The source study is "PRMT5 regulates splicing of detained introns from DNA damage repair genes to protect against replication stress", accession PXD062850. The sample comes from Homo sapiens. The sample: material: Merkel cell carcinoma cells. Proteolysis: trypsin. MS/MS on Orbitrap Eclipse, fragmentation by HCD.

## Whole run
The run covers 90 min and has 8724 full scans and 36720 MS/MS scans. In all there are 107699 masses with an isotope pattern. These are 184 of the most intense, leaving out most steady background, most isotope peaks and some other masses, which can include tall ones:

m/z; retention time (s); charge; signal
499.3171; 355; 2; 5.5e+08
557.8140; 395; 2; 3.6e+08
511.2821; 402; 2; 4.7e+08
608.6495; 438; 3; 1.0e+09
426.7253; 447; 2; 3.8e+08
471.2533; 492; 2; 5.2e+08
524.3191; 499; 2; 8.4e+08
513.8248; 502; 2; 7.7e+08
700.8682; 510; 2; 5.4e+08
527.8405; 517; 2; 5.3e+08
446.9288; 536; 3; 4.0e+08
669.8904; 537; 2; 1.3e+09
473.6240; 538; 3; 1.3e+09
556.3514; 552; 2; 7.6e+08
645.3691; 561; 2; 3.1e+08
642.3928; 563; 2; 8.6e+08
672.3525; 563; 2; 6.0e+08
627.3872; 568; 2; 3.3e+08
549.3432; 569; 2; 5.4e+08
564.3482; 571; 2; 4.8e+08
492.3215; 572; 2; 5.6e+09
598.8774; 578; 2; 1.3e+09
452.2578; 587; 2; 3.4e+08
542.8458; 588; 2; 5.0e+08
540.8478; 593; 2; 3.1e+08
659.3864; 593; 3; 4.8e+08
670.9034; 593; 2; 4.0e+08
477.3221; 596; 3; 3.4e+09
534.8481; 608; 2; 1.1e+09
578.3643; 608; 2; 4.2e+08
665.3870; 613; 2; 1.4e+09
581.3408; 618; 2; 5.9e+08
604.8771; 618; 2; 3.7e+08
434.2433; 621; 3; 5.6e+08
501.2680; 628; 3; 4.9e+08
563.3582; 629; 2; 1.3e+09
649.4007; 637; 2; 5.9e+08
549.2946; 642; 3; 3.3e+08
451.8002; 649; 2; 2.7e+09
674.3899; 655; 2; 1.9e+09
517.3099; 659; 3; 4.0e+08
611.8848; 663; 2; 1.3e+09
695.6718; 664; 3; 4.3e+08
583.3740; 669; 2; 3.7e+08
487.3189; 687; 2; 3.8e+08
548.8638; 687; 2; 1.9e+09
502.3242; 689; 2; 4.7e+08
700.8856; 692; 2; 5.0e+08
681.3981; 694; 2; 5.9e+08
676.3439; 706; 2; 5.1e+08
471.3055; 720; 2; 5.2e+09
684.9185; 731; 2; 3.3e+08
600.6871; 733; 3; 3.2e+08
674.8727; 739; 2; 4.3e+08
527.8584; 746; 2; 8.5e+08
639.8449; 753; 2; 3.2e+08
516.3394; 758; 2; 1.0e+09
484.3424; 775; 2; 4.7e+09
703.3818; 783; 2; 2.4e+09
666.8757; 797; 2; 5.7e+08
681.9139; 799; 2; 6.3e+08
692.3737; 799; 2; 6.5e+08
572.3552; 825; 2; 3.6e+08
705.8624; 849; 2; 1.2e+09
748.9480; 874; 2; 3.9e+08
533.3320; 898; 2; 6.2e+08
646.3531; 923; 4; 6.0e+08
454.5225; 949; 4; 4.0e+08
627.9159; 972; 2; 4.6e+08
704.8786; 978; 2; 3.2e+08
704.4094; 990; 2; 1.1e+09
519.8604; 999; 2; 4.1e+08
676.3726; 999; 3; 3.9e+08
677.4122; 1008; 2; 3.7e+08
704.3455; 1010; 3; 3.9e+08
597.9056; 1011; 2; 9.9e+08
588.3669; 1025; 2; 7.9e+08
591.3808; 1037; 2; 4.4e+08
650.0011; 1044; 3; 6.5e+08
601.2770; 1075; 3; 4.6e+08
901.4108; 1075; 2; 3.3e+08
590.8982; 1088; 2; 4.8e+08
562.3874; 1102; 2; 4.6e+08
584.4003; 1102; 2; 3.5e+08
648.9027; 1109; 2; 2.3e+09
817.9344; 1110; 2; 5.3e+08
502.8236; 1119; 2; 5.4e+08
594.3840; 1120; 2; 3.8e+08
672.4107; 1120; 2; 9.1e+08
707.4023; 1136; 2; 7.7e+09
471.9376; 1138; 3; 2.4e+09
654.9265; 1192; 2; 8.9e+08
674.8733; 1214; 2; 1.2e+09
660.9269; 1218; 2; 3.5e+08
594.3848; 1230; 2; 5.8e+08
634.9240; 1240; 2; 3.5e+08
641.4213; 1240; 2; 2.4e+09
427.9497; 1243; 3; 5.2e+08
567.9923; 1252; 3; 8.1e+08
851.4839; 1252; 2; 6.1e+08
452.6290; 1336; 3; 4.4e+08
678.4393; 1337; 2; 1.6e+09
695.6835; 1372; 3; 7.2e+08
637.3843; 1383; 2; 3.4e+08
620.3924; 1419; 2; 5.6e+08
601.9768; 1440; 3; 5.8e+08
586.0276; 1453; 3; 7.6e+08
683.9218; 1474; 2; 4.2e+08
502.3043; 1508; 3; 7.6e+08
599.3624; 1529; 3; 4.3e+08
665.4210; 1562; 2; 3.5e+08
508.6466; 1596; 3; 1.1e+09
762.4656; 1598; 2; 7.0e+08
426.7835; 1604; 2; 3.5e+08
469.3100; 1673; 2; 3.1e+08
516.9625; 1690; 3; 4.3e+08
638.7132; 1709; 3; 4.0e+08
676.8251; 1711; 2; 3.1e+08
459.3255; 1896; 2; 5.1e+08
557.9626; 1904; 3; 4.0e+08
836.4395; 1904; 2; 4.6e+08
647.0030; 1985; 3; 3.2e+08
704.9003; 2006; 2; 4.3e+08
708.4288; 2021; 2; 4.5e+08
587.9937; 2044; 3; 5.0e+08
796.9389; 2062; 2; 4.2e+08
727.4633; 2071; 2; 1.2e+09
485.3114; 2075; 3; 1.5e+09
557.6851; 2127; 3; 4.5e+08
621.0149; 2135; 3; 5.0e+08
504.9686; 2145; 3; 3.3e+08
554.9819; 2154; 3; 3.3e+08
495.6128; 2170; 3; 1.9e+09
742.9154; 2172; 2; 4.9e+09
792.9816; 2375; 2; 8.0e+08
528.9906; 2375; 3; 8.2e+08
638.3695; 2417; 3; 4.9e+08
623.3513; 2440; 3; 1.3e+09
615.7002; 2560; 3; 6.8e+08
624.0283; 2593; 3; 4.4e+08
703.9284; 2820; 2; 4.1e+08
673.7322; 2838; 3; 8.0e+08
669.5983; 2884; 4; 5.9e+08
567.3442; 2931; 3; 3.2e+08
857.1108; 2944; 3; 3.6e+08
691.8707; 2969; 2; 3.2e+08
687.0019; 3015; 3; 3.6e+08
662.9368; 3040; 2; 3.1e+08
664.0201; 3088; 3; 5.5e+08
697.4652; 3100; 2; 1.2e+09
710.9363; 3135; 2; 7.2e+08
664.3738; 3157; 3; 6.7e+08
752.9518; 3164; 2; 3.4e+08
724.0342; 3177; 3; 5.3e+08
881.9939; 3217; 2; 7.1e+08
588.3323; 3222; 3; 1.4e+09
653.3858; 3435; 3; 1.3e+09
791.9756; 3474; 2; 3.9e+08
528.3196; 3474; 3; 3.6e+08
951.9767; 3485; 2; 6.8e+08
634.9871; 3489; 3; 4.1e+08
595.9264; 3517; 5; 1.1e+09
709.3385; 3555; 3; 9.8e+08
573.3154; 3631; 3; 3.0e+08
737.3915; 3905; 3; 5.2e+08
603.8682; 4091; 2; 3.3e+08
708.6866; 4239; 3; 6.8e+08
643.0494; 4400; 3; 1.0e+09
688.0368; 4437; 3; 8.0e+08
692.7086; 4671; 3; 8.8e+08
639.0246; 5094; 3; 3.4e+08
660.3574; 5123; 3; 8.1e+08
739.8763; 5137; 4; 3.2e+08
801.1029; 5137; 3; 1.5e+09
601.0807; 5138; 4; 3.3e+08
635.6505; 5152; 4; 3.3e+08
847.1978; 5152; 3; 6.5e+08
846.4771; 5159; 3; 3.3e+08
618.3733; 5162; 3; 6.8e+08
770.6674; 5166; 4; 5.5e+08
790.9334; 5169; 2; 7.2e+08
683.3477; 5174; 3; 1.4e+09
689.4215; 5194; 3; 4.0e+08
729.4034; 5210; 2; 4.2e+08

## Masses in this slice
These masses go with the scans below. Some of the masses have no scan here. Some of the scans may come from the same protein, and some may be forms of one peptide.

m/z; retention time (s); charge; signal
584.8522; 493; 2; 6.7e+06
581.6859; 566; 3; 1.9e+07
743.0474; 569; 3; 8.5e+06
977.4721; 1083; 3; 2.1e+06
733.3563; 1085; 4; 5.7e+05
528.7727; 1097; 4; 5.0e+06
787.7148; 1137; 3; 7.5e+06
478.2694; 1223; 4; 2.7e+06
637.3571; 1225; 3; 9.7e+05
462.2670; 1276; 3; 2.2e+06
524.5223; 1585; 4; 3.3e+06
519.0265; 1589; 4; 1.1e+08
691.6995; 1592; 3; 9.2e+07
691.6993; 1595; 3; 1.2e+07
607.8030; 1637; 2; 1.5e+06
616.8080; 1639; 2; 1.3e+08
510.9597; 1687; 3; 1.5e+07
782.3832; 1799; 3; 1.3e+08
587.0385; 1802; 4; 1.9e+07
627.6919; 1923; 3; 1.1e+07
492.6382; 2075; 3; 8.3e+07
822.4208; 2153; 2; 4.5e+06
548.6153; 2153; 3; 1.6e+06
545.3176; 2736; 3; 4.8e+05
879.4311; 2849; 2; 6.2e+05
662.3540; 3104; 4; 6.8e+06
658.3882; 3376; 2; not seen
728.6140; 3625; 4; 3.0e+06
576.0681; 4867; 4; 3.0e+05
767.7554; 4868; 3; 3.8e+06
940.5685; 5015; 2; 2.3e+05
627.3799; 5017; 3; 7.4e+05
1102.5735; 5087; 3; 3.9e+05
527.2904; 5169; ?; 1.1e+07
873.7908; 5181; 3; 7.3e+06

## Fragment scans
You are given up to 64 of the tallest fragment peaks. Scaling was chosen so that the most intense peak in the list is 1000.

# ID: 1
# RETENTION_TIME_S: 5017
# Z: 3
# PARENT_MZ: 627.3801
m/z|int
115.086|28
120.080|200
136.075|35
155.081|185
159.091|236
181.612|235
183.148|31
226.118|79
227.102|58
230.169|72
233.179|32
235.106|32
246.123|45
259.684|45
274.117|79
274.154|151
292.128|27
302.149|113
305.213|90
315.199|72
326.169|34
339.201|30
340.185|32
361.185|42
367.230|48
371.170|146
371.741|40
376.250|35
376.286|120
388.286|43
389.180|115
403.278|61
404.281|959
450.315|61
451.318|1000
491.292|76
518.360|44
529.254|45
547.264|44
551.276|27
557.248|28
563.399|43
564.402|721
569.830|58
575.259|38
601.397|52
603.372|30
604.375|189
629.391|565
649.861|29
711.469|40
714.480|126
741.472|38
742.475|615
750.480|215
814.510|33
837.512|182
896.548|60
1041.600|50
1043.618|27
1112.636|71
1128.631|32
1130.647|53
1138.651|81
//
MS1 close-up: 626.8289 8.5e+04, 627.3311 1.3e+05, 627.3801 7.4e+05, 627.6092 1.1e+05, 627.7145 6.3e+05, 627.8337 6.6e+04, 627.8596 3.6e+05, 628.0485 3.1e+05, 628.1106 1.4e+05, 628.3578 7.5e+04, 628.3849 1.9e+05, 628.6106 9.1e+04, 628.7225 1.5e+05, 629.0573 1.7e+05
Proposed sequence: (+304.21)-VPQLPGFSWIK(+304.21) 0.99
Source protein: Arginase-2, mitochondrial (ARG2, P78540)
Fragment ions: y1 = 451.318 | y2 = 564.402 | y3 = 750.480 | y4 = 837.512 | y6 = 1041.600 | y7 = 1138.651 | y7(2+) = 569.830 | b1 = 404.281 | b3 = 629.391 | b4 = 742.475 | b6 = 896.548 | b7 = 1043.618 | b8 = 1130.647 | y3-NH3(2+) = 367.230 | b8-H2O = 1112.636 | a1 = 376.286 | a3 = 601.397 | a4 = 714.480 | int PG = 155.081 | int PQ = 226.118 | int FS = 235.106 | int SW-CO = 246.123 | int SW = 274.117 | int GFS = 292.128 | int PGF = 302.149 | int PQL = 339.201 | int PGFS = 389.180 | int PGFSW = 575.259 | imm F = 120.080 | imm W = 159.091 | cleaved tag = 305.213

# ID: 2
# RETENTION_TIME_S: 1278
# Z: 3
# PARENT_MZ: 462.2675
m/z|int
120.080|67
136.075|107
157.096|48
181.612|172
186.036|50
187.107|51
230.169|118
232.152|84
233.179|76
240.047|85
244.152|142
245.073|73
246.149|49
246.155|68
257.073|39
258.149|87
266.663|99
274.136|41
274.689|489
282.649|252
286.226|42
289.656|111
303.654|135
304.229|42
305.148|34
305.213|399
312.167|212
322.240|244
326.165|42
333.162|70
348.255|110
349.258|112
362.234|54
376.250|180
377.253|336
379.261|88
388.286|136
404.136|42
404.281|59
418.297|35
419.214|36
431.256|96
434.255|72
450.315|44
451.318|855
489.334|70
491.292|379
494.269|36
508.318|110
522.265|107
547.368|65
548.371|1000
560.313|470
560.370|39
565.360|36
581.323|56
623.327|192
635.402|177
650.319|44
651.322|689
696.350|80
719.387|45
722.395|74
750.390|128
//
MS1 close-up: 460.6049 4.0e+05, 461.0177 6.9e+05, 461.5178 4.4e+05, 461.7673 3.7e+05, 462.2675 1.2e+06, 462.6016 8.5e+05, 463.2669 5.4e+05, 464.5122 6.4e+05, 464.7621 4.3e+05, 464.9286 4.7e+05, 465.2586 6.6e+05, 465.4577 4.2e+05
Proposed sequence: (+304.21)-QSETSPK(+304.21) 0.75; else anything else 0.25
Source protein: Natural killer cell receptor 2B4 (CD244, Q9BZW8), if the peptide is right
Fragment ions: y1 = 451.318 | y2 = 548.371 | y2(2+) = 274.689 | y3 = 635.402 | y4(3+) = 246.155 | b4 = 750.390 | a4 = 722.395 | cleaved tag = 305.213

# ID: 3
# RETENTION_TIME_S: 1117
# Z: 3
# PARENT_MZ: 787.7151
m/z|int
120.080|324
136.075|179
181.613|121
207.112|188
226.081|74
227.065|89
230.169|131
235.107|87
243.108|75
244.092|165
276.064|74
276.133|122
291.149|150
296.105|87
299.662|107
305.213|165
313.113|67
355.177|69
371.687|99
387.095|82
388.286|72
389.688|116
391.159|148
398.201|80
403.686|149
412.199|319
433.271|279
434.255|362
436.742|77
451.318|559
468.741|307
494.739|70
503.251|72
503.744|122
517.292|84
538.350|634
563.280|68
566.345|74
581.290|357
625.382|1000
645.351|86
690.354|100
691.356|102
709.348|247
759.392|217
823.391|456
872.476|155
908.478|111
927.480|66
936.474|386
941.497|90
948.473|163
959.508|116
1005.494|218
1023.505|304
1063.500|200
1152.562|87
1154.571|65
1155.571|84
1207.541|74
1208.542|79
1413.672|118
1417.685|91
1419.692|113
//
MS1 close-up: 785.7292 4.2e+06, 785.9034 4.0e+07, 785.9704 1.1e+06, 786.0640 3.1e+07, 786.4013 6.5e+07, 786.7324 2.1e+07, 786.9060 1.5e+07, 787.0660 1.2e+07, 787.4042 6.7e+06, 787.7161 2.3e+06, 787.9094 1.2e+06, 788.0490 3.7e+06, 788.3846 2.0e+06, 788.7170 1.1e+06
Proposed sequence: (+304.21)-EM(+15.99)QNLSFQDC(+57.02)YSSK(+304.21) 0.99
Source protein: Enoyl-CoA hydratase, mitochondrial (ECHS1, P30084)
Fragment ions: y1 = 451.318 | y2 = 538.350 | y3 = 625.382 | y5 = 948.473 | y6 = 1063.500 | b1 = 434.255 | b2 = 581.290 | b3 = 709.348 | b4 = 823.391 | b5 = 936.474 | b6 = 1023.505 | b2-CH4SO = 517.292 | b2-H2O = 563.280 | b3-CH4SO = 645.351 | b4-CH4SO = 759.392 | b5-CH4SO = 872.476 | b6-CH4SO = 959.508 | b6-H2O = 1005.494 | b7-H2O = 1152.562 | a5 = 908.478 | int SF-CO = 207.112 | int SF = 235.107 | int QN = 243.108 | int QD = 244.092 | int DC(+57.02) = 276.064 | int FQ = 276.133 | int FQD = 391.159 | imm F = 120.080 | imm Y = 136.075 | cleaved tag = 305.213

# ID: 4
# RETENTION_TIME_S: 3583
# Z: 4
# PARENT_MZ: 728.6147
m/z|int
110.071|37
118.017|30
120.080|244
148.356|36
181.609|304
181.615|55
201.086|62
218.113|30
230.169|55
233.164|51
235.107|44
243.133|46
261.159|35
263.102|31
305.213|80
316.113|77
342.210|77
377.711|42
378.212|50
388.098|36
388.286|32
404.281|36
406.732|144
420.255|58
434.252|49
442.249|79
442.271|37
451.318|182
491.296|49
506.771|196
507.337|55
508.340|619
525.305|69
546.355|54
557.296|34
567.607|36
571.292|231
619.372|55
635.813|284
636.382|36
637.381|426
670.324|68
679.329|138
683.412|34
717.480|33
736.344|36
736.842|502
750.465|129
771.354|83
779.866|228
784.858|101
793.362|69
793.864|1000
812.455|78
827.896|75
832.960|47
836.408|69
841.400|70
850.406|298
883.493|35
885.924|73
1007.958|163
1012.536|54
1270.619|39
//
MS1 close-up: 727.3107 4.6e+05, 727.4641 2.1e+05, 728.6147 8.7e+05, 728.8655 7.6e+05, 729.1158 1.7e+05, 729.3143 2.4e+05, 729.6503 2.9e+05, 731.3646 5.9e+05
Proposed sequence: (+304.21)-VAAHEAEEESDNIAEDFLEGK(+304.21) 0.99
Source protein: Vacuolar protein sorting-associated protein 37A (VPS37A, Q8NEZ2)
Fragment ions: y1 = 451.318 | y2 = 508.340 | y3 = 637.381 | y4 = 750.465 | b1 = 404.281 | b3 = 546.355 | b4 = 683.412 | b4(2+) = 342.210 | b5 = 812.455 | b5(2+) = 406.732 | b6 = 883.493 | b6(2+) = 442.249 | b7 = 1012.536 | b7(2+) = 506.771 | b8(2+) = 571.292 | b9 = 1270.619 | b9(2+) = 635.813 | b10(2+) = 679.329 | b11(2+) = 736.842 | b12(2+) = 793.864 | b13(2+) = 850.406 | b14(2+) = 885.924 | b16(2+) = 1007.958 | y3-H2O = 619.372 | b10-H2O(2+) = 670.324 | b12-H2O(2+) = 784.858 | b13-H2O(2+) = 841.400 | int EA = 201.086 | int FL-CO = 233.164 | int DF-CO = 235.107 | int LE = 243.133 | int FL = 261.159 | int DF = 263.102 | int AED = 316.113 | imm H = 110.071 | imm F = 120.080 | cleaved tag = 305.213

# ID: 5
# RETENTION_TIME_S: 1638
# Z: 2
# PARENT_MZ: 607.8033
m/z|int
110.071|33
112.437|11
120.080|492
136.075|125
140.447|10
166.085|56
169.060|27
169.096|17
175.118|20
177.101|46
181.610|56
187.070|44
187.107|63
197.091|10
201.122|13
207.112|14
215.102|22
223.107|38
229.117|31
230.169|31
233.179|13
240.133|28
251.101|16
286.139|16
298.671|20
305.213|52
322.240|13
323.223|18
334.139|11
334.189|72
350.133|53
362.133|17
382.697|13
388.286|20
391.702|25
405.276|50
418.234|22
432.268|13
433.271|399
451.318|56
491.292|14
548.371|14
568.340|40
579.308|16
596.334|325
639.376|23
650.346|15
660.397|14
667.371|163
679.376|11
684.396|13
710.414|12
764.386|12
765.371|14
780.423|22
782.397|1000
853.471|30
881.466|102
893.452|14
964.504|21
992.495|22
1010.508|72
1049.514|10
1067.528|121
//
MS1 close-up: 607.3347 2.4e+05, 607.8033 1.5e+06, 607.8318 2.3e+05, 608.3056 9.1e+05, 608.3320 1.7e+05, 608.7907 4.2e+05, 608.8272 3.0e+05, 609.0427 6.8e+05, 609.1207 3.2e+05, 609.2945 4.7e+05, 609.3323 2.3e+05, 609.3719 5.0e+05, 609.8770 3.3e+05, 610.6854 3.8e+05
Proposed sequence: (+304.21)-QYADVE(-18.01)GF 0.85; else anything else 0.15
Source protein: Isoform 2 of Heterogeneous nuclear ribonucleoprotein K (HNRNPK, P61978-2) (or a close relative)
Fragment ions: y1 = 166.085 | y2 = 223.107 | y3 = 334.139 | b1 = 433.271 | b2 = 596.334 | b3 = 667.371 | b4 = 782.397 | b5 = 881.466 | b6 = 992.495 | b7 = 1049.514 | b2-NH3 = 579.308 | b3-NH3 = 650.346 | b4-H2O = 764.386 | b4-NH3 = 765.371 | a1 = 405.276 | a2 = 568.340 | a3 = 639.376 | a5 = 853.471 | a6 = 964.504 | int E(-18.01)G = 169.060 | int AD = 187.070 | int DV-CO = 187.107 | int DV = 215.102 | int ADV = 286.139 | int YAD = 350.133 | imm F = 120.080 | imm Y = 136.075 | cleaved tag = 305.213

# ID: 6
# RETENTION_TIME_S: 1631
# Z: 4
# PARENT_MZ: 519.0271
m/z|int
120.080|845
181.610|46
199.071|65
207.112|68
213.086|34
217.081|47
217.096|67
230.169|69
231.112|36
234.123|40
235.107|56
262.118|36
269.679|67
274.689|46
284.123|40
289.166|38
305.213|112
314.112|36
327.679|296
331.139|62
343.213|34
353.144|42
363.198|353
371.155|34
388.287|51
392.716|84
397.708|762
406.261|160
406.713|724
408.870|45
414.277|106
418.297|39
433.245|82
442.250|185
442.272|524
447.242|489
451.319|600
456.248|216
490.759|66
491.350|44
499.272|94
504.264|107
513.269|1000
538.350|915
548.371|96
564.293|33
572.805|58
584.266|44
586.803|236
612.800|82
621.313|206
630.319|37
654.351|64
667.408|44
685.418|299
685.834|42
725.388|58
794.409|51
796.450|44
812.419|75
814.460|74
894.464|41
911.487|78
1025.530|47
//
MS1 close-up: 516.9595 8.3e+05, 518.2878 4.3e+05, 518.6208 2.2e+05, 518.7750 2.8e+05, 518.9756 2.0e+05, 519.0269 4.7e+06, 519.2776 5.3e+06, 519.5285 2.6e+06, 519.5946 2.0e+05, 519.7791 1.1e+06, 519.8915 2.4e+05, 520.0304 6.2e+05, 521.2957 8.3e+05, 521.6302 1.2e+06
Proposed sequence: (+304.21)-HPDASVNFSEFSK(+304.21) 0.99
Source protein: High mobility group protein B1 (HMGB1, P09429)
Fragment ions: y1 = 451.319 | y2 = 538.350 | y2(2+) = 269.679 | y3 = 685.418 | y3(2+) = 343.213 | y4 = 814.460 | b1 = 442.272 | b3 = 654.351 | b3(2+) = 327.679 | b4 = 725.388 | b4(2+) = 363.198 | b5 = 812.419 | b5(2+) = 406.713 | b6 = 911.487 | b6(2+) = 456.248 | b7 = 1025.530 | b7(2+) = 513.269 | b8(2+) = 586.803 | b9(2+) = 630.319 | y3-H2O = 667.408 | y4-H2O = 796.450 | y7-H2O(2+) = 572.805 | b5-H2O = 794.409 | b5-H2O(2+) = 397.708 | b6-H2O(2+) = 447.242 | b7-H2O(2+) = 504.264 | b9-H2O(2+) = 621.313 | b10-H2O(2+) = 685.834 | a1 = 414.277 | int SE-H2O = 199.071 | int FS-CO = 207.112 | int PD = 213.086 | int SE = 217.081 | int FS-H2O = 217.096 | int NF-CO = 234.123 | int FS = 235.107 | int NF = 262.118 | int PDA = 284.123 | int PDAS = 371.155 | int PDASVN = 584.266 | imm F = 120.080 | cleaved tag = 305.213

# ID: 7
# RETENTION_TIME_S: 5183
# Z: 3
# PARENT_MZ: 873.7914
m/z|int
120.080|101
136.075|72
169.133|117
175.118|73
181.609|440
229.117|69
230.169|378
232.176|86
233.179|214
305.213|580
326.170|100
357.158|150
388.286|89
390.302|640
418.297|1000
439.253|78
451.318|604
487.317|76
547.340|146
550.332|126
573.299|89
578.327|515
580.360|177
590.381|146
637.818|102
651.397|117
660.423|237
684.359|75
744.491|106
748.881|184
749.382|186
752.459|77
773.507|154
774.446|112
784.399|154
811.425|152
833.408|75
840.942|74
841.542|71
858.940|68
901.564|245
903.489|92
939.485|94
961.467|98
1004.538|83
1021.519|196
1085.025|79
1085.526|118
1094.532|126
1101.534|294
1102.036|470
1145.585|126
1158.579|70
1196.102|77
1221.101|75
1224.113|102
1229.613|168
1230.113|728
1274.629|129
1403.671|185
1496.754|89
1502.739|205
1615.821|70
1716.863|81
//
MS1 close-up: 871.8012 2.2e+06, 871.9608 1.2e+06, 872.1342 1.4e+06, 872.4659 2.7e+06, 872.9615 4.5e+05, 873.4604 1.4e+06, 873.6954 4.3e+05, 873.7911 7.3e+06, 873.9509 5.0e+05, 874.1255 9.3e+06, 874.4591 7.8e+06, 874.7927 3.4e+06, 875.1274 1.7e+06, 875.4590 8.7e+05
Proposed sequence: (+304.21)-IC(+57.02)PVETLVEEAIQC(+57.02)AEK(+304.21), carrying a sodium ion in place of a proton (+21.982 Da) at an undetermined site 0.90
Source protein: Enoyl-CoA hydratase, mitochondrial (ECHS1, P30084)
Fragment ions: y1 = 451.318 | y2 = 580.360 | y3 = 651.397 | y4 = 811.425 | y5 = 939.485 | y8 = 1274.629 | y8(2+) = 637.818 | y9 = 1403.671 | y10 = 1502.739 | y11 = 1615.821 | y12 = 1716.863 | y12(2+) = 858.940 | y15(2+) = 1021.519 | y16(2+) = 1101.534 | b1 = 418.297 | b2 = 578.327 | b4 = 774.446 | b5 = 903.489 | b6 = 1004.538 | b10 = 1496.754 | a1 = 390.302 | a2 = 550.332 | int VE = 229.117 | int PVE = 326.170 | int C(+57.02)PV = 357.158 | cleaved tag = 305.213 | y16(2+) isotope = 1102.036

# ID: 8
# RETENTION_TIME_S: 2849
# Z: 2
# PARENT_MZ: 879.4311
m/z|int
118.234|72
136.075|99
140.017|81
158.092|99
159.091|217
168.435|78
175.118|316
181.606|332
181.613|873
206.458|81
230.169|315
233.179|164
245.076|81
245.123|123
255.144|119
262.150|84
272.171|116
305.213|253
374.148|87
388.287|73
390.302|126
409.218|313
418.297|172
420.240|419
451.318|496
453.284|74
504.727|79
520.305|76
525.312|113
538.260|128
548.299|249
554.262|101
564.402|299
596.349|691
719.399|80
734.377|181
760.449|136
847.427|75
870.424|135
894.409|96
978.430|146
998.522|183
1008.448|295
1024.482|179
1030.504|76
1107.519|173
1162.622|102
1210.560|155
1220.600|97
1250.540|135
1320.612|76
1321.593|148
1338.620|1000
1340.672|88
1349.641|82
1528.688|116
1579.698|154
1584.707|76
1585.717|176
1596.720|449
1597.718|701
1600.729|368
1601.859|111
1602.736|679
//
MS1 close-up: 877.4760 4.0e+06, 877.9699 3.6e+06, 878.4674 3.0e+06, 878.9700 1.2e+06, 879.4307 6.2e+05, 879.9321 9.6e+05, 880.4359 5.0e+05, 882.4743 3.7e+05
Proposed sequence: (+304.21)-DQWC(+57.02)NVLEFSR 0.99
Source protein: DCN1-like protein 4 (DCUN1D4, Q92564)
Fragment ions: y1 = 175.118 | y2 = 262.150 | y3 = 409.218 | y4 = 538.260 | y8 = 1024.482 | y9 = 1210.560 | y10 = 1338.620 | b1 = 420.240 | b2 = 548.299 | b3 = 734.377 | b4 = 894.409 | b5 = 1008.448 | b6 = 1107.519 | b7 = 1220.600 | b8 = 1349.641 | y1-NH3 = 158.092 | y2-NH3 = 245.123 | y7-NH3 = 847.427 | y10-H2O = 1320.612 | y10-NH3 = 1321.593 | a2 = 520.305 | prec-H2O(2+) = 870.424 | int C(+57.02)NV = 374.148 | imm W = 159.091 | cleaved tag = 305.213

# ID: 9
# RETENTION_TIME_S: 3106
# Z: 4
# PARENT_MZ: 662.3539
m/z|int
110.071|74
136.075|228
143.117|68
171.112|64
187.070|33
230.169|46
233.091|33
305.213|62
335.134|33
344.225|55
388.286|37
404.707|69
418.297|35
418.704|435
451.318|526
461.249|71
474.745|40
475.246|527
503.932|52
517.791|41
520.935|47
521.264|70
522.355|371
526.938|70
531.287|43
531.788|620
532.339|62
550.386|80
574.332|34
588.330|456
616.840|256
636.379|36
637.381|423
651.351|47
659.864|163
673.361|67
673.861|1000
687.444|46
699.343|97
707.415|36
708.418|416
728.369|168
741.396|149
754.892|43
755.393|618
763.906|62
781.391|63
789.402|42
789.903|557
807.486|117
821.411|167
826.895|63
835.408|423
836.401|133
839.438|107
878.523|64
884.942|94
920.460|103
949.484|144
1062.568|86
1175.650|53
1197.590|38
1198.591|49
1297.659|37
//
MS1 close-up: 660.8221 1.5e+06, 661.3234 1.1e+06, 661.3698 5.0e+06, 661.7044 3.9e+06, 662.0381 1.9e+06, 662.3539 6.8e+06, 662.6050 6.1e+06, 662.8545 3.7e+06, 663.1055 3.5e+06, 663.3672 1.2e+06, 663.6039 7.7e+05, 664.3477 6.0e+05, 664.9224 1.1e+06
Proposed sequence: (+304.21)-AYC(+57.02)HILLGNYC(+57.02)VAVADAK(+304.21) 0.99
Source protein: Protein SGT1 homolog (SUGT1, Q9Y2Z0)
Fragment ions: y1 = 451.318 | y2 = 522.355 | y3 = 637.381 | y4 = 708.418 | y5 = 807.486 | y6 = 878.523 | b3 = 699.343 | b4 = 836.401 | b4(2+) = 418.704 | b5 = 949.484 | b5(2+) = 475.246 | b6 = 1062.568 | b6(2+) = 531.788 | b7 = 1175.650 | b7(2+) = 588.330 | b8(2+) = 616.840 | b9(2+) = 673.861 | b10(2+) = 755.393 | b11(2+) = 835.408 | b12(2+) = 884.942 | b13(2+) = 920.460 | b11-NH3(2+) = 826.895 | int LG-CO = 143.117 | int LG = 171.112 | int AD = 187.070 | int GNY = 335.134 | imm H = 110.071 | imm Y = 136.075 | cleaved tag = 305.213

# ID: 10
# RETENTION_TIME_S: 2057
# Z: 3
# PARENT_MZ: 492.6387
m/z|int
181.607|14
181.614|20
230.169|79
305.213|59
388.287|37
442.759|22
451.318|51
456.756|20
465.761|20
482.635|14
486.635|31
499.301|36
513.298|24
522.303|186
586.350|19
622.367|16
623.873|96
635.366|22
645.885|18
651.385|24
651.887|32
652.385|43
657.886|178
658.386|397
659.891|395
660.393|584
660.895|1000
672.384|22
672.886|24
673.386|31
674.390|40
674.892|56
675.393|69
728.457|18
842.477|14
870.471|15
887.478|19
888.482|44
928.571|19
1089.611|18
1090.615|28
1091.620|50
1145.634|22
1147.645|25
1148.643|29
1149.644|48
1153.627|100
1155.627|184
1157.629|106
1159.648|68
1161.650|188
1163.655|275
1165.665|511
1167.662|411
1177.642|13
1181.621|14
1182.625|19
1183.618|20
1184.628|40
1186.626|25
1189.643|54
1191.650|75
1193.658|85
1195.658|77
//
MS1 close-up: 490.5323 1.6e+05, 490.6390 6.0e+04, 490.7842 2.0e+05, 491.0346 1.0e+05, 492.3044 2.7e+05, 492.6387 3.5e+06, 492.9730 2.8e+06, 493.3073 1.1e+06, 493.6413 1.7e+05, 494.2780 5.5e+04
Proposed sequence: (+304.21)-SRSPHRK(+304.21) 0.75; else anything else 0.25
Source protein: Cyclin-dependent kinase 12 (CDK12, Q9NYV4), if the peptide is right
Fragment ions: y1 = 451.318 | y5 = 928.571 | b6(2+) = 513.298 | prec-H2O(3+) = 486.635 | cleaved tag = 305.213

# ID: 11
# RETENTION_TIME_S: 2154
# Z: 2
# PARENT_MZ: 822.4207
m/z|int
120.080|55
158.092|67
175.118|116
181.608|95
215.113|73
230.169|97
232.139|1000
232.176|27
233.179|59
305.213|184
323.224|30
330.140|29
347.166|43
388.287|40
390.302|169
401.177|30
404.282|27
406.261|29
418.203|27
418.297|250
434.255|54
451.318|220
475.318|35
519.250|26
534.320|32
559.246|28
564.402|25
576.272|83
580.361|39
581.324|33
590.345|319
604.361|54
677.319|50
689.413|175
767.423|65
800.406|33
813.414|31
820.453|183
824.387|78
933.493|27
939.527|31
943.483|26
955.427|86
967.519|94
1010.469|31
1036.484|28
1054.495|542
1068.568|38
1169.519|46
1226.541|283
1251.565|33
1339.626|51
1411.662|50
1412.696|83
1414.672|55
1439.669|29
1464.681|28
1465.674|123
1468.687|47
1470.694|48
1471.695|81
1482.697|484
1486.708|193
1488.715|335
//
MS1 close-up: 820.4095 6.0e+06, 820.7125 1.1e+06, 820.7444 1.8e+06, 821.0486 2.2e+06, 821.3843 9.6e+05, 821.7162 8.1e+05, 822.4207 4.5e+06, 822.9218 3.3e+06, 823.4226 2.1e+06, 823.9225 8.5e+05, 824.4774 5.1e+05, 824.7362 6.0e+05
Proposed sequence: (+304.21)-IGDVMFTGTADGR 0.99
Source protein: Adipocyte plasma membrane-associated protein (APMAP, Q9HDC9)
Fragment ions: y1 = 175.118 | y2 = 232.139 | y3 = 347.166 | y4 = 418.203 | y5 = 519.250 | y6 = 576.272 | y7 = 677.319 | y8 = 824.387 | y9 = 955.427 | y10 = 1054.495 | y11 = 1169.519 | y12 = 1226.541 | b1 = 418.297 | b2 = 475.318 | b3 = 590.345 | b4 = 689.413 | b5 = 820.453 | b6 = 967.519 | b7 = 1068.568 | b11 = 1412.696 | y1-NH3 = 158.092 | y2-NH3 = 215.113 | y3-NH3 = 330.140 | y4-NH3 = 401.177 | y6-NH3 = 559.246 | y10-H2O = 1036.484 | a1 = 390.302 | a6 = 939.527 | prec-H2O(2+) = 813.414 | imm F = 120.080 | cleaved tag = 305.213

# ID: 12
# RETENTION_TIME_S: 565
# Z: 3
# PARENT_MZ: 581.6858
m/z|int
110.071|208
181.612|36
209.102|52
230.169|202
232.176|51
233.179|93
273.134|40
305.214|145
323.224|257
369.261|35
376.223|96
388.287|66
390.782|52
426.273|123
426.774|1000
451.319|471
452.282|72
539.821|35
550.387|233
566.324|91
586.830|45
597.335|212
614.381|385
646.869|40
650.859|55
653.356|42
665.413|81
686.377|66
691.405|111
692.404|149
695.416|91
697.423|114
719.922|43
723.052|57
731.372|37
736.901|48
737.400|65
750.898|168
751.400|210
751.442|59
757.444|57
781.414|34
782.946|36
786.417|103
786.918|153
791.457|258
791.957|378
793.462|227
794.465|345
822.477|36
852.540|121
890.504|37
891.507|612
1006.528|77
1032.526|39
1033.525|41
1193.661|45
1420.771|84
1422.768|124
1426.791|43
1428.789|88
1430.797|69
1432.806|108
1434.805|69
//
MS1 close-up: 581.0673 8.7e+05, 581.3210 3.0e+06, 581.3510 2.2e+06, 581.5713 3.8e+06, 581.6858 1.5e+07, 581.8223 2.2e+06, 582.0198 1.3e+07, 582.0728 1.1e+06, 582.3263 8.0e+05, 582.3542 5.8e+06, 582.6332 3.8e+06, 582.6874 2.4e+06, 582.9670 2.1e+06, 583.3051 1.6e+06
Proposed sequence: (+304.21)-K(+304.21)DPEDVK(+304.21) 0.99
Source protein: Sorting nexin-15 (SNX15, Q9NRS6)
Fragment ions: y1 = 451.319 | y2 = 550.387 | y3 = 665.413 | y5 = 891.507 | y6 = 1006.528 | b1(2+) = 369.261 | b2 = 852.540 | b2(2+) = 426.774 | b4(2+) = 539.821 | b5 = 1193.661 | b5(2+) = 597.335 | b6(2+) = 646.869 | cleaved tag = 305.214

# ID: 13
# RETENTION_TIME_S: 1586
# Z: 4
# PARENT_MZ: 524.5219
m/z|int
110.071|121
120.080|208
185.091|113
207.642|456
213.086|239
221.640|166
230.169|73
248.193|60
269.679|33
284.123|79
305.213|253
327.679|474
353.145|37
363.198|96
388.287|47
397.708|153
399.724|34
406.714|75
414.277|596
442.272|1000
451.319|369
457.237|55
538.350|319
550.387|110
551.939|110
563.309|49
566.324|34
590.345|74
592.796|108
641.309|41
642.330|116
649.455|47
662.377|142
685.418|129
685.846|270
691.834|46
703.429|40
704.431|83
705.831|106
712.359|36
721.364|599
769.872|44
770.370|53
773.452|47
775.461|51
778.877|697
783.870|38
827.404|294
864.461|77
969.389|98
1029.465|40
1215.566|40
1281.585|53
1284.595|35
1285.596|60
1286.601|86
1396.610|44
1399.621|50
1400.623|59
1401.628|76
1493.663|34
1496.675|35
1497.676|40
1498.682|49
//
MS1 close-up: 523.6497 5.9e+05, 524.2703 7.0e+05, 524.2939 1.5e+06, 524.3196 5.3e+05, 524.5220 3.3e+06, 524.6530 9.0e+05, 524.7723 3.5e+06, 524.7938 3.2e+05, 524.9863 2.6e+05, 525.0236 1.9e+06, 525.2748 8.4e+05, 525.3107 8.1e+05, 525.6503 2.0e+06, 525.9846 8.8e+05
Relative to scan 6, the neutral mass is about 21.98 Da heavier. The peaks in common include scan 6's b1, b3(2+), b4(2+), b5(2+), y1, y2, y2(2+) and y3.
Proposed sequence: (+304.21)-HPDASVNFSEFSK(+304.21) and a sodium ion in place of a proton (+21.982 Da), position not fixed by the fragments 0.90
Source protein: High mobility group protein B1 (HMGB1, P09429)
Fragment ions: y1 = 451.319 | y2 = 538.350 | y2(2+) = 269.679 | y3 = 685.418 | y7(2+) = 592.796 | y8(2+) = 642.330 | y9(2+) = 685.846 | y10(2+) = 721.364 | y11(2+) = 778.877 | y12(2+) = 827.404 | b1 = 442.272 | b1(2+) = 221.640 | b3(2+) = 327.679 | b4(2+) = 363.198 | b5(2+) = 406.714 | b10(2+) = 705.831 | y10-H2O(2+) = 712.359 | y11-H2O(2+) = 769.872 | b5-H2O(2+) = 397.708 | a1 = 414.277 | int PD-CO = 185.091 | int PD = 213.086 | int PDA = 284.123 | imm H = 110.071 | imm F = 120.080 | cleaved tag = 305.213 | y11-H2O(2+) isotope = 770.370

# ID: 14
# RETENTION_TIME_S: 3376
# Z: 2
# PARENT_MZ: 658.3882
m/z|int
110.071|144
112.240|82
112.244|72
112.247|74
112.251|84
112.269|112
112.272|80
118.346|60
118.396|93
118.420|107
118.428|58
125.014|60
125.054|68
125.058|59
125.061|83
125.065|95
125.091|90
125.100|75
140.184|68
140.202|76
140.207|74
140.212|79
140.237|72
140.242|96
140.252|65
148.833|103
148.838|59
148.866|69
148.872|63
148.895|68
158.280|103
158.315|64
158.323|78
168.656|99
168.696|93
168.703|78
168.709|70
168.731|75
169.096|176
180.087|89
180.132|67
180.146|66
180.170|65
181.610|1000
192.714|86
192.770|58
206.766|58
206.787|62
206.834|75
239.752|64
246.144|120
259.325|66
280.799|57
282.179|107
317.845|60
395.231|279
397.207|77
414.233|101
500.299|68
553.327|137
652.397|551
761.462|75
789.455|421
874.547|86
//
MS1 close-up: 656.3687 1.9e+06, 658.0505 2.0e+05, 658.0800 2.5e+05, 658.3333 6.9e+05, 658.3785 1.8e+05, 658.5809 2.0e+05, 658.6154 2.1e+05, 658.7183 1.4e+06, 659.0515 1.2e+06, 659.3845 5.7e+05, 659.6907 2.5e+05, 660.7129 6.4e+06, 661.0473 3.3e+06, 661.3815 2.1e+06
Proposed sequence: (+304.21)-FTVHIPALN 0.98
Source protein: Sorting nexin-15 (SNX15, Q9NRS6)
Fragment ions: y2 = 246.144 | y4 = 414.233 | b2 = 553.327 | b3 = 652.397 | b4 = 789.455 | b4(2+) = 395.231 | b6(2+) = 500.299 | y4-NH3 = 397.207 | a4 = 761.462 | int IPA = 282.179 | imm H = 110.071

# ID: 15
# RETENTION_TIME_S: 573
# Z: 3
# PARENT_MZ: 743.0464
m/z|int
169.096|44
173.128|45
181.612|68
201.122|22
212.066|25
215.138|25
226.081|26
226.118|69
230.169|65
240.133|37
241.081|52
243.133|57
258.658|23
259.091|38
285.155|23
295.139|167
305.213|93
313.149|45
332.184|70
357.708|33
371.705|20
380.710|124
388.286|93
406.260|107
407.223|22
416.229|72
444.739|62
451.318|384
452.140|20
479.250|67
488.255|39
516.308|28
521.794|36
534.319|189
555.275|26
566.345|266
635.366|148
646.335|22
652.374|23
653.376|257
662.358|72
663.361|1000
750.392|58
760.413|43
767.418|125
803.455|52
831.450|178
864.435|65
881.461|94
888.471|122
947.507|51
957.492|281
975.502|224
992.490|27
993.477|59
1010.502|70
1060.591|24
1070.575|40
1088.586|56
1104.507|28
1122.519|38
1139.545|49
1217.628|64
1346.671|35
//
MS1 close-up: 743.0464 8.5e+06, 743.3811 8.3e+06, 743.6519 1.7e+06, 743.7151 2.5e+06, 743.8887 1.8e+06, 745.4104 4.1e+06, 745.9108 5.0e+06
Proposed sequence: (+304.21)-TQEPAGSLEENNSDK(+304.21) 0.99
Source protein: Cyclin-dependent kinase 12 (CDK12, Q9NYV4)
Fragment ions: y1 = 451.318 | y2 = 566.345 | y3 = 653.376 | y4 = 767.418 | y5 = 881.461 | y6 = 1010.502 | y7 = 1139.545 | b1 = 406.260 | b2 = 534.319 | b3 = 663.361 | b4 = 760.413 | b5 = 831.450 | b6 = 888.471 | b7 = 975.502 | b8 = 1088.586 | b9 = 1217.628 | b10 = 1346.671 | y4-NH3 = 750.392 | y5-NH3 = 864.435 | y6-H2O = 992.490 | y6-NH3 = 993.477 | y7-NH3 = 1122.519 | b2-H2O = 516.308 | b3-NH3 = 646.335 | b7-H2O = 957.492 | b8-H2O = 1070.575 | a3 = 635.366 | a5 = 803.455 | a7 = 947.507 | a8 = 1060.591 | int PA = 169.096 | int SL-CO = 173.128 | int SL = 201.122 | int LE-CO = 215.138 | int PAG = 226.118 | int EE-H2O = 241.081 | int LE = 243.133 | int EE = 259.091 | int PAGS = 313.149 | int PAGSLE = 555.275 | cleaved tag = 305.213

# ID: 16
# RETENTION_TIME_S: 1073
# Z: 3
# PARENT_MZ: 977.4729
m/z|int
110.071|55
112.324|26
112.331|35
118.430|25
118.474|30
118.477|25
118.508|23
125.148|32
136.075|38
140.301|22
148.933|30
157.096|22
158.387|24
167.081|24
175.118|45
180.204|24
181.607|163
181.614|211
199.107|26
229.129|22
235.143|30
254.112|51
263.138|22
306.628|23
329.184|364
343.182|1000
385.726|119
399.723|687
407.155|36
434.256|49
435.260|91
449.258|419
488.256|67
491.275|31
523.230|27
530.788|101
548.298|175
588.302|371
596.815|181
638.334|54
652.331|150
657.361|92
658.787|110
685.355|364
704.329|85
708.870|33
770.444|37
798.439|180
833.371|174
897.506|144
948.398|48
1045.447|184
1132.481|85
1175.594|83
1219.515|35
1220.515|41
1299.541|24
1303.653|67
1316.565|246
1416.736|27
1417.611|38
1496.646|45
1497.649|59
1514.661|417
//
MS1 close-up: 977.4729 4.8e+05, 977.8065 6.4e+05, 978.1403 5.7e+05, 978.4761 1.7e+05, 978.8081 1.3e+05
Proposed sequence: (+304.21)-EGGHIVYDQLPTPSSPDESENQAR 0.99
Source protein: Arginase-2, mitochondrial (ARG2, P78540)
Fragment ions: y1 = 175.118 | y4 = 488.256 | y6 = 704.329 | y7 = 833.371 | y8 = 948.398 | y9 = 1045.447 | y9(2+) = 523.230 | y10 = 1132.481 | y11 = 1219.515 | y12 = 1316.565 | y12(2+) = 658.787 | y13 = 1417.611 | y14 = 1514.661 | b1 = 434.256 | b2 = 491.275 | b3 = 548.298 | b4 = 685.355 | b4(2+) = 343.182 | b5 = 798.439 | b5(2+) = 399.723 | b6 = 897.506 | b6(2+) = 449.258 | b7(2+) = 530.788 | b8 = 1175.594 | b8(2+) = 588.302 | b9 = 1303.653 | b9(2+) = 652.331 | b10 = 1416.736 | b10(2+) = 708.870 | y2-NH3 = 229.129 | y12-NH3 = 1299.541 | y14-H2O = 1496.646 | y14-NH3 = 1497.649 | a4 = 657.361 | a5 = 770.444 | int PT = 199.107 | int VY-CO = 235.143 | int VY = 263.138 | int YDQ = 407.155 | imm H = 110.071 | imm Y = 136.075 | y11 isotope = 1220.515

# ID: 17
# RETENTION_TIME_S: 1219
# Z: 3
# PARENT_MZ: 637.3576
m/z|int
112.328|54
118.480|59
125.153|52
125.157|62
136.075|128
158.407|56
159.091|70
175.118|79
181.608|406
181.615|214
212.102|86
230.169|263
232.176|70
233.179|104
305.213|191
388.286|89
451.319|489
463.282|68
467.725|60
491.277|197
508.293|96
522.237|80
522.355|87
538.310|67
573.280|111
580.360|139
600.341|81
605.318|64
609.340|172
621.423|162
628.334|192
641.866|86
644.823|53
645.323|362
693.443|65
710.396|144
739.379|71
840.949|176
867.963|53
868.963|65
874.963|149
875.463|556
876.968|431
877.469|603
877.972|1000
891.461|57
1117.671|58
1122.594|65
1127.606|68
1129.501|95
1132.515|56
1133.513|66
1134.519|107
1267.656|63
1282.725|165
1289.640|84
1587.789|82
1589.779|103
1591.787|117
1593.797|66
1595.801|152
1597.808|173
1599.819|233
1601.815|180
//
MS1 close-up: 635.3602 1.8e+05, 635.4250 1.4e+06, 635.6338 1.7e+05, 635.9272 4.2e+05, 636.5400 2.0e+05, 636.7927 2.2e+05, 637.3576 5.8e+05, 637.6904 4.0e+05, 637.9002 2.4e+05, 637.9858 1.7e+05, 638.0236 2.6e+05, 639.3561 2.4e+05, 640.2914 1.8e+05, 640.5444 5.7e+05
Proposed sequence: (+304.21)-GEHPGLSIGDVAK(+304.21) and a sodium ion in place of a proton (+21.982 Da), position not fixed by the fragments 0.90
Source protein: High mobility group protein B1 (HMGB1, P09429) (or a close relative)
Fragment ions: y1 = 451.319 | y2 = 522.355 | y3 = 621.423 | y7(2+) = 508.293 | y10 = 1282.725 | y10(2+) = 641.866 | y11(2+) = 710.396 | b2 = 491.277 | b3 = 628.334 | b10 = 1289.640 | b10(2+) = 645.323 | a2 = 463.282 | a3 = 600.341 | cleaved tag = 305.213

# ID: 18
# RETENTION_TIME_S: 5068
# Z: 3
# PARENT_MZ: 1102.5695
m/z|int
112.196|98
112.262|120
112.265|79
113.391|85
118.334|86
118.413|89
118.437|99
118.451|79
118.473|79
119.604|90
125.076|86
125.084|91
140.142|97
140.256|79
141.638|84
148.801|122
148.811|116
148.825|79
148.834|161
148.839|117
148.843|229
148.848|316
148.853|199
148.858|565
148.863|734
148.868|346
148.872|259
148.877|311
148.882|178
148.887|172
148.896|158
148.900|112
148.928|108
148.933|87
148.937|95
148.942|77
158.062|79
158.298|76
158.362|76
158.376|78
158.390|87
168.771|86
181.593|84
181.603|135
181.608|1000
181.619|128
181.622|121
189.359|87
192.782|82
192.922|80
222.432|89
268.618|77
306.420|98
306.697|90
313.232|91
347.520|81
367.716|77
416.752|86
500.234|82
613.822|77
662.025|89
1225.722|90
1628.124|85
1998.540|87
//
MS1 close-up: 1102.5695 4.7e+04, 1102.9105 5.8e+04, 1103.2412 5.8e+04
Proposed sequence: no confident match

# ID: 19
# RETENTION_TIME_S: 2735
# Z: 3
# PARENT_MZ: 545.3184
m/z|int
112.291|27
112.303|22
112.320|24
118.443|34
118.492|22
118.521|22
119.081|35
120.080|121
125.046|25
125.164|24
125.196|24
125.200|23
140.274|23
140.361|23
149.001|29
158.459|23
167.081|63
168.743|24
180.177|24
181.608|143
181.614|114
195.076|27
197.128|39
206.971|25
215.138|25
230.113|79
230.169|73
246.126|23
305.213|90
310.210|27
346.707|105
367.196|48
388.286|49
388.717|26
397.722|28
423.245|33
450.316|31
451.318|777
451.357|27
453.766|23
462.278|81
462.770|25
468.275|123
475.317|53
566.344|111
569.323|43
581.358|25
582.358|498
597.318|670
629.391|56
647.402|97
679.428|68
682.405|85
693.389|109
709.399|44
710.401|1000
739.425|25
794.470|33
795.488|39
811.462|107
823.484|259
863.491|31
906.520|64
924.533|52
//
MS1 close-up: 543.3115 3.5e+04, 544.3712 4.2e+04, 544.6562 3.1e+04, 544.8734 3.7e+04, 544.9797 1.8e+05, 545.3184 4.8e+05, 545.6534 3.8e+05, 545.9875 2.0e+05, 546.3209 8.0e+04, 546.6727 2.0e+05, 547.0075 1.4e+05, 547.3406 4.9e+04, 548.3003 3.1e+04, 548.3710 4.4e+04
Proposed sequence: (+304.21)-YELLTQMK(+304.21) 0.99
Source protein: Vacuolar protein sorting-associated protein 37A (VPS37A, Q8NEZ2)
Fragment ions: y1 = 451.318 | y2 = 582.358 | y4 = 811.462 | b1 = 468.275 | b2 = 597.318 | b3 = 710.401 | b4 = 823.484 | b5 = 924.533 | y3-NH3 = 693.389 | y4-NH3(2+) = 397.722 | b5-H2O = 906.520 | a2 = 569.323 | a3 = 682.405 | a4 = 795.488 | int LT-H2O = 197.128 | int LT = 215.138 | int TQ = 230.113 | cleaved tag = 305.213

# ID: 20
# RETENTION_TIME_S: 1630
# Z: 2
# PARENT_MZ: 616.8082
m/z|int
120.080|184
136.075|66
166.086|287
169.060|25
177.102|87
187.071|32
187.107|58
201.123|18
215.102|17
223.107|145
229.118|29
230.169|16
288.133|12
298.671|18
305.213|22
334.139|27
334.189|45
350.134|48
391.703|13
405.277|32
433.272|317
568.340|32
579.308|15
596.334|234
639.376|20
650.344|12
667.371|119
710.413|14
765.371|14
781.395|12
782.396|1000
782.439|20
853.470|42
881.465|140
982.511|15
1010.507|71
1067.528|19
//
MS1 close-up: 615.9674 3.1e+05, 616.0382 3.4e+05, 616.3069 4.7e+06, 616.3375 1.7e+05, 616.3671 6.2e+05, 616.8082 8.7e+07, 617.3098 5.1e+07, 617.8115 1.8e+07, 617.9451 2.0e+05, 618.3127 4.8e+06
Relative to scan 5, this peptide measures about 18.01 Da heavier. Recurring here: scan 5's b1, b2, b3, b4, b5, y1 and y2. Shifted by that mass: that scan's b6 to 1010.507, b7 to 1067.528.
Proposed sequence: (+304.21)-QYADVEGF 0.99
Source protein: Isoform 2 of Heterogeneous nuclear ribonucleoprotein K (HNRNPK, P61978-2) (or a close relative)
Fragment ions: y1 = 166.086 | y2 = 223.107 | b1 = 433.272 | b2 = 596.334 | b3 = 667.371 | b4 = 782.396 | b5 = 881.465 | b6 = 1010.507 | b7 = 1067.528 | y3-H2O = 334.139 | b2-NH3 = 579.308 | b3-NH3 = 650.344 | b4-NH3 = 765.371 | a1 = 405.277 | a2 = 568.340 | a3 = 639.376 | a5 = 853.470 | a6 = 982.511 | int AD = 187.071 | int DV-CO = 187.107 | int VE-CO = 201.123 | int DV = 215.102 | int VE = 229.118 | int YAD = 350.134 | imm F = 120.080 | imm Y = 136.075 | cleaved tag = 305.213

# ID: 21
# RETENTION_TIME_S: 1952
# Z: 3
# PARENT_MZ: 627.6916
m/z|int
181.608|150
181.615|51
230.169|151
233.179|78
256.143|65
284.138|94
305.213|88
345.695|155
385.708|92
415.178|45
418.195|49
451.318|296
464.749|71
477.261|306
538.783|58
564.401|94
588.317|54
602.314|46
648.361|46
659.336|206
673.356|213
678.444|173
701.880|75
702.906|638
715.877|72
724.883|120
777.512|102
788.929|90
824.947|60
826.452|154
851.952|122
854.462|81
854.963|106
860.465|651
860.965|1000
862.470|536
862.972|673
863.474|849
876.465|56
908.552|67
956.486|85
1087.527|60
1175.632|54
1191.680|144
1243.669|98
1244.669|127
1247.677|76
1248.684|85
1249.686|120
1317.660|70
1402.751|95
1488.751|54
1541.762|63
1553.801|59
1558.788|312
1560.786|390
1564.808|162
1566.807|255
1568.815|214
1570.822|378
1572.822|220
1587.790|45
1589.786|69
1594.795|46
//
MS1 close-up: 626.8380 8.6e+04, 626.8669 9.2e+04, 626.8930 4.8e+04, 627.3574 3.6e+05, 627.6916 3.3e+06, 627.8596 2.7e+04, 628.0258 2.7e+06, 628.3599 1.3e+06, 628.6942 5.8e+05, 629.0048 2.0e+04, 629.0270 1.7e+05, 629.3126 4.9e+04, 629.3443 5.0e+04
Proposed sequence: (+304.21)-GDGRPWMVNIK(+304.21) 0.99
Source protein: Complex I intermediate-associated protein 30, mitochondrial (NDUFAF1, Q9Y375)
Fragment ions: y1 = 451.318 | y2 = 564.401 | y3 = 678.444 | y4 = 777.512 | y5 = 908.552 | y7 = 1191.680 | y9(2+) = 702.906 | b2 = 477.261 | b4(2+) = 345.695 | b8(2+) = 602.314 | b9 = 1317.660 | b9(2+) = 659.336 | b10(2+) = 715.877 | b4-NH3 = 673.356 | b5-NH3(2+) = 385.708 | b6-NH3 = 956.486 | b7-NH3 = 1087.527 | int PWM = 415.178 | cleaved tag = 305.213

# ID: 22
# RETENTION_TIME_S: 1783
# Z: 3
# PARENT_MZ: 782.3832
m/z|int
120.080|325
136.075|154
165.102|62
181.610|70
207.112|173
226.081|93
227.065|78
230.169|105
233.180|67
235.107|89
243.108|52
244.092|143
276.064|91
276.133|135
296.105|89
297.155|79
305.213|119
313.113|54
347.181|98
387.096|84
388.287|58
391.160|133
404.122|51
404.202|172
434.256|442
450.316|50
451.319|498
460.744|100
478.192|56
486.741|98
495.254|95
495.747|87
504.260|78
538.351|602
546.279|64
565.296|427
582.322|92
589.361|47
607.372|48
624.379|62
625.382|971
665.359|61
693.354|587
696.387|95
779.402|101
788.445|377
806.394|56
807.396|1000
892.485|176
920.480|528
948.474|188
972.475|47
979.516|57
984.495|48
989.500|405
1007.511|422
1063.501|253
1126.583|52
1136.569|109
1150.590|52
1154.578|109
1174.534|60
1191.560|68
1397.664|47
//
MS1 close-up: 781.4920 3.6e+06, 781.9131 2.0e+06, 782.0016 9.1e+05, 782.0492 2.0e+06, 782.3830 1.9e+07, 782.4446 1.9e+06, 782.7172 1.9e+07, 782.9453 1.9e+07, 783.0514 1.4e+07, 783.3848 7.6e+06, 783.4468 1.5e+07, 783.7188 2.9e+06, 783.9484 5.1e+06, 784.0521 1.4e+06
Against scan 3, this peptide measures about 16.00 Da lighter. Recurring here: scan 3's b1, y1, y2, y3, y5 and y6. Shifted by that mass: that scan's b2 to 565.296, b3 to 693.354, b4 to 807.396, b5 to 920.480, b6 to 1007.511.
Proposed sequence: (+304.21)-EMQNLSFQDC(+57.02)YSSK(+304.21) 0.99
Source protein: Enoyl-CoA hydratase, mitochondrial (ECHS1, P30084)
Fragment ions: y1 = 451.319 | y2 = 538.351 | y3 = 625.382 | y4 = 788.445 | y5 = 948.474 | y6 = 1063.501 | y7 = 1191.560 | b1 = 434.256 | b2 = 565.296 | b3 = 693.354 | b4 = 807.396 | b5 = 920.480 | b6 = 1007.511 | b7 = 1154.578 | b9 = 1397.664 | y3-H2O = 607.372 | y7-NH3 = 1174.534 | b6-H2O = 989.500 | b7-H2O = 1136.569 | a3 = 665.359 | a4 = 779.402 | a5 = 892.485 | a6 = 979.516 | a7 = 1126.583 | int SF-CO = 207.112 | int SF = 235.107 | int QN = 243.108 | int QD = 244.092 | int DC(+57.02) = 276.064 | int FQ = 276.133 | int FQD = 391.160 | int QDC(+57.02) = 404.122 | int SFQD = 478.192 | imm F = 120.080 | imm Y = 136.075 | cleaved tag = 305.213

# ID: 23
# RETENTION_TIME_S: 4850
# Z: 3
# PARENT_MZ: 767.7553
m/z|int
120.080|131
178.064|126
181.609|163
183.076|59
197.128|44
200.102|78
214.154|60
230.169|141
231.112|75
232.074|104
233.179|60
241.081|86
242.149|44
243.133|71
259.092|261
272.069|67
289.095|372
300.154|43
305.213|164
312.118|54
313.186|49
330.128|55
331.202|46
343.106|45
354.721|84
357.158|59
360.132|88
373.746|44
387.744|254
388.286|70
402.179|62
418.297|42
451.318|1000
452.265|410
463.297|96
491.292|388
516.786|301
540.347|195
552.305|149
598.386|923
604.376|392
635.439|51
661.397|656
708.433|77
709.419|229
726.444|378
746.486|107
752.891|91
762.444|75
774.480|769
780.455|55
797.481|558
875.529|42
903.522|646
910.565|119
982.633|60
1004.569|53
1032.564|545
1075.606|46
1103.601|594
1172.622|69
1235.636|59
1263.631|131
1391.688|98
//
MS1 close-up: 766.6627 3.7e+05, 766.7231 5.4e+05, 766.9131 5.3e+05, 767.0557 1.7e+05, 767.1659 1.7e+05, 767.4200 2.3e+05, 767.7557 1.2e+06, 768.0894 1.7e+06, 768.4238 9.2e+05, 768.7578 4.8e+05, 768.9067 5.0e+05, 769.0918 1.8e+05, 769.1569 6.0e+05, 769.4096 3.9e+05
Proposed sequence: (+304.21)-WLGLEEAC(+57.02)QLAQFK(+304.21) 0.99
Source protein: Bis(5'-nucleosyl)-tetraphosphatase [asymmetrical] (NUDT2, P50583)
Fragment ions: y1 = 451.318 | y2 = 598.386 | y3 = 726.444 | y4 = 797.481 | y5 = 910.565 | b1 = 491.292 | b2 = 604.376 | b3 = 661.397 | b4 = 774.480 | b5 = 903.522 | b6 = 1032.564 | b7 = 1103.601 | b8 = 1263.631 | b9 = 1391.688 | y3-H2O = 708.433 | y3-NH3 = 709.419 | y4-NH3 = 780.455 | a1 = 463.297 | a4 = 746.486 | a5 = 875.529 | a6 = 1004.569 | a7 = 1075.606 | a8 = 1235.636 | int AQ = 200.102 | int QL-CO = 214.154 | int AC(+57.02) = 232.074 | int EE-H2O = 241.081 | int QL = 242.149 | int LE = 243.133 | int EE = 259.092 | int C(+57.02)Q = 289.095 | int GLE = 300.154 | int EEA-H2O = 312.118 | int QLA = 313.186 | int EEA = 330.128 | int AC(+57.02)Q = 360.132 | int C(+57.02)QL = 402.179 | imm F = 120.080 | cleaved tag = 305.213

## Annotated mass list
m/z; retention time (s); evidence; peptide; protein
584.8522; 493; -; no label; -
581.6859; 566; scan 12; (+304.21)-K(+304.21)DPEDVK(+304.21); SNX15
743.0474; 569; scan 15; (+304.21)-TQEPAGSLEENNSDK(+304.21); CDK12
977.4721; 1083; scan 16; (+304.21)-EGGHIVYDQLPTPSSPDESENQAR; ARG2
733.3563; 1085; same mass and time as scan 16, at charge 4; (+304.21)-EGGHIVYDQLPTPSSPDESENQAR; ARG2
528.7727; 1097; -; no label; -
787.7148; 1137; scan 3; (+304.21)-EM(+15.99)QNLSFQDC(+57.02)YSSK(+304.21); ECHS1
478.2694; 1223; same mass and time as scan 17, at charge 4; (+304.21)-GEHPGLSIGDVAK(+304.21) with a sodium ion in place of a proton (+21.982 Da) (unlocalised); HMGB1 (or a close relative)
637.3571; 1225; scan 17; (+304.21)-GEHPGLSIGDVAK(+304.21), carrying a sodium ion in place of a proton (+21.982 Da) at an undetermined site; HMGB1 (or a close relative)
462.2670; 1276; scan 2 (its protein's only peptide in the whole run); (+304.21)-QSETSPK(+304.21) (uncertain); CD244, if the peptide is right (rests on one peptide)
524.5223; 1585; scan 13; (+304.21)-HPDASVNFSEFSK(+304.21) with a sodium ion in place of a proton (+21.982 Da); the site is not settled; HMGB1
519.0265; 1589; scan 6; (+304.21)-HPDASVNFSEFSK(+304.21); HMGB1
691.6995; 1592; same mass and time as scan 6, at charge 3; (+304.21)-HPDASVNFSEFSK(+304.21); HMGB1
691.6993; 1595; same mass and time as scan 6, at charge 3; (+304.21)-HPDASVNFSEFSK(+304.21); HMGB1
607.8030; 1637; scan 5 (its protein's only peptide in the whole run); (+304.21)-QYADVE(-18.01)GF; HNRNPK (or a close relative) (rests on one peptide)
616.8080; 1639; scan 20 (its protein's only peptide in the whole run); (+304.21)-QYADVEGF; HNRNPK (or a close relative) (rests on one peptide)
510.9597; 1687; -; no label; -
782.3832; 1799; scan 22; (+304.21)-EMQNLSFQDC(+57.02)YSSK(+304.21); ECHS1
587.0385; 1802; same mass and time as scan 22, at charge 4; (+304.21)-EMQNLSFQDC(+57.02)YSSK(+304.21); ECHS1
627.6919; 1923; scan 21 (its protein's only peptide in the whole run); (+304.21)-GDGRPWMVNIK(+304.21); NDUFAF1 (rests on one peptide)
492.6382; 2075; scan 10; (+304.21)-SRSPHRK(+304.21) (uncertain); CDK12, if the peptide is right
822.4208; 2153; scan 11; (+304.21)-IGDVMFTGTADGR; APMAP
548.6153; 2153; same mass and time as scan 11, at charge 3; (+304.21)-IGDVMFTGTADGR; APMAP
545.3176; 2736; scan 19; (+304.21)-YELLTQMK(+304.21); VPS37A
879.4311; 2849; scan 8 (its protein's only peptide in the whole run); (+304.21)-DQWC(+57.02)NVLEFSR; DCUN1D4 (rests on one peptide)
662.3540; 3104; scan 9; (+304.21)-AYC(+57.02)HILLGNYC(+57.02)VAVADAK(+304.21); SUGT1
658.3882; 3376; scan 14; (+304.21)-FTVHIPALN; SNX15
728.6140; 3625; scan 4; (+304.21)-VAAHEAEEESDNIAEDFLEGK(+304.21); VPS37A
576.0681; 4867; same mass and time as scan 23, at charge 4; (+304.21)-WLGLEEAC(+57.02)QLAQFK(+304.21); NUDT2
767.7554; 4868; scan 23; (+304.21)-WLGLEEAC(+57.02)QLAQFK(+304.21); NUDT2
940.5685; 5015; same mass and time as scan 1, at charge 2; (+304.21)-VPQLPGFSWIK(+304.21); ARG2
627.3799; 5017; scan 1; (+304.21)-VPQLPGFSWIK(+304.21); ARG2
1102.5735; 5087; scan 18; no label; -
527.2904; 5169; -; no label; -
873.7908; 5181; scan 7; (+304.21)-IC(+57.02)PVETLVEEAIQC(+57.02)AEK(+304.21) and a sodium ion in place of a proton (+21.982 Da), position not fixed by the fragments; ECHS1

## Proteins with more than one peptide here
- Scans 1 and 16: 2 peptides of Arginase-2, mitochondrial (ARG2, P78540). These scans cover residues 175-185 and 328-351 of its 354 residues.
- Scans 3, 7 and 22: 2 peptides of Enoyl-CoA hydratase, mitochondrial (ECHS1, P30084). These scans cover residues 102-115 and 212-228 of its 290 residues.
- Scans 4 and 19: 2 peptides of Vacuolar protein sorting-associated protein 37A (VPS37A, Q8NEZ2). These scans cover residues 301-308 and 336-356 of its 397 residues.
- Scans 6, 13 and 17: 2 peptides of High mobility group protein B1 (HMGB1, P09429). These scans cover residues 31-43 and 115-127 of its 215 residues. 1 of the peptides could also come from a close relative.
- Scans 12 and 14: 2 peptides of Sorting nexin-15 (SNX15, Q9NRS6). These scans cover residues 38-44 and 106-114 of its 342 residues.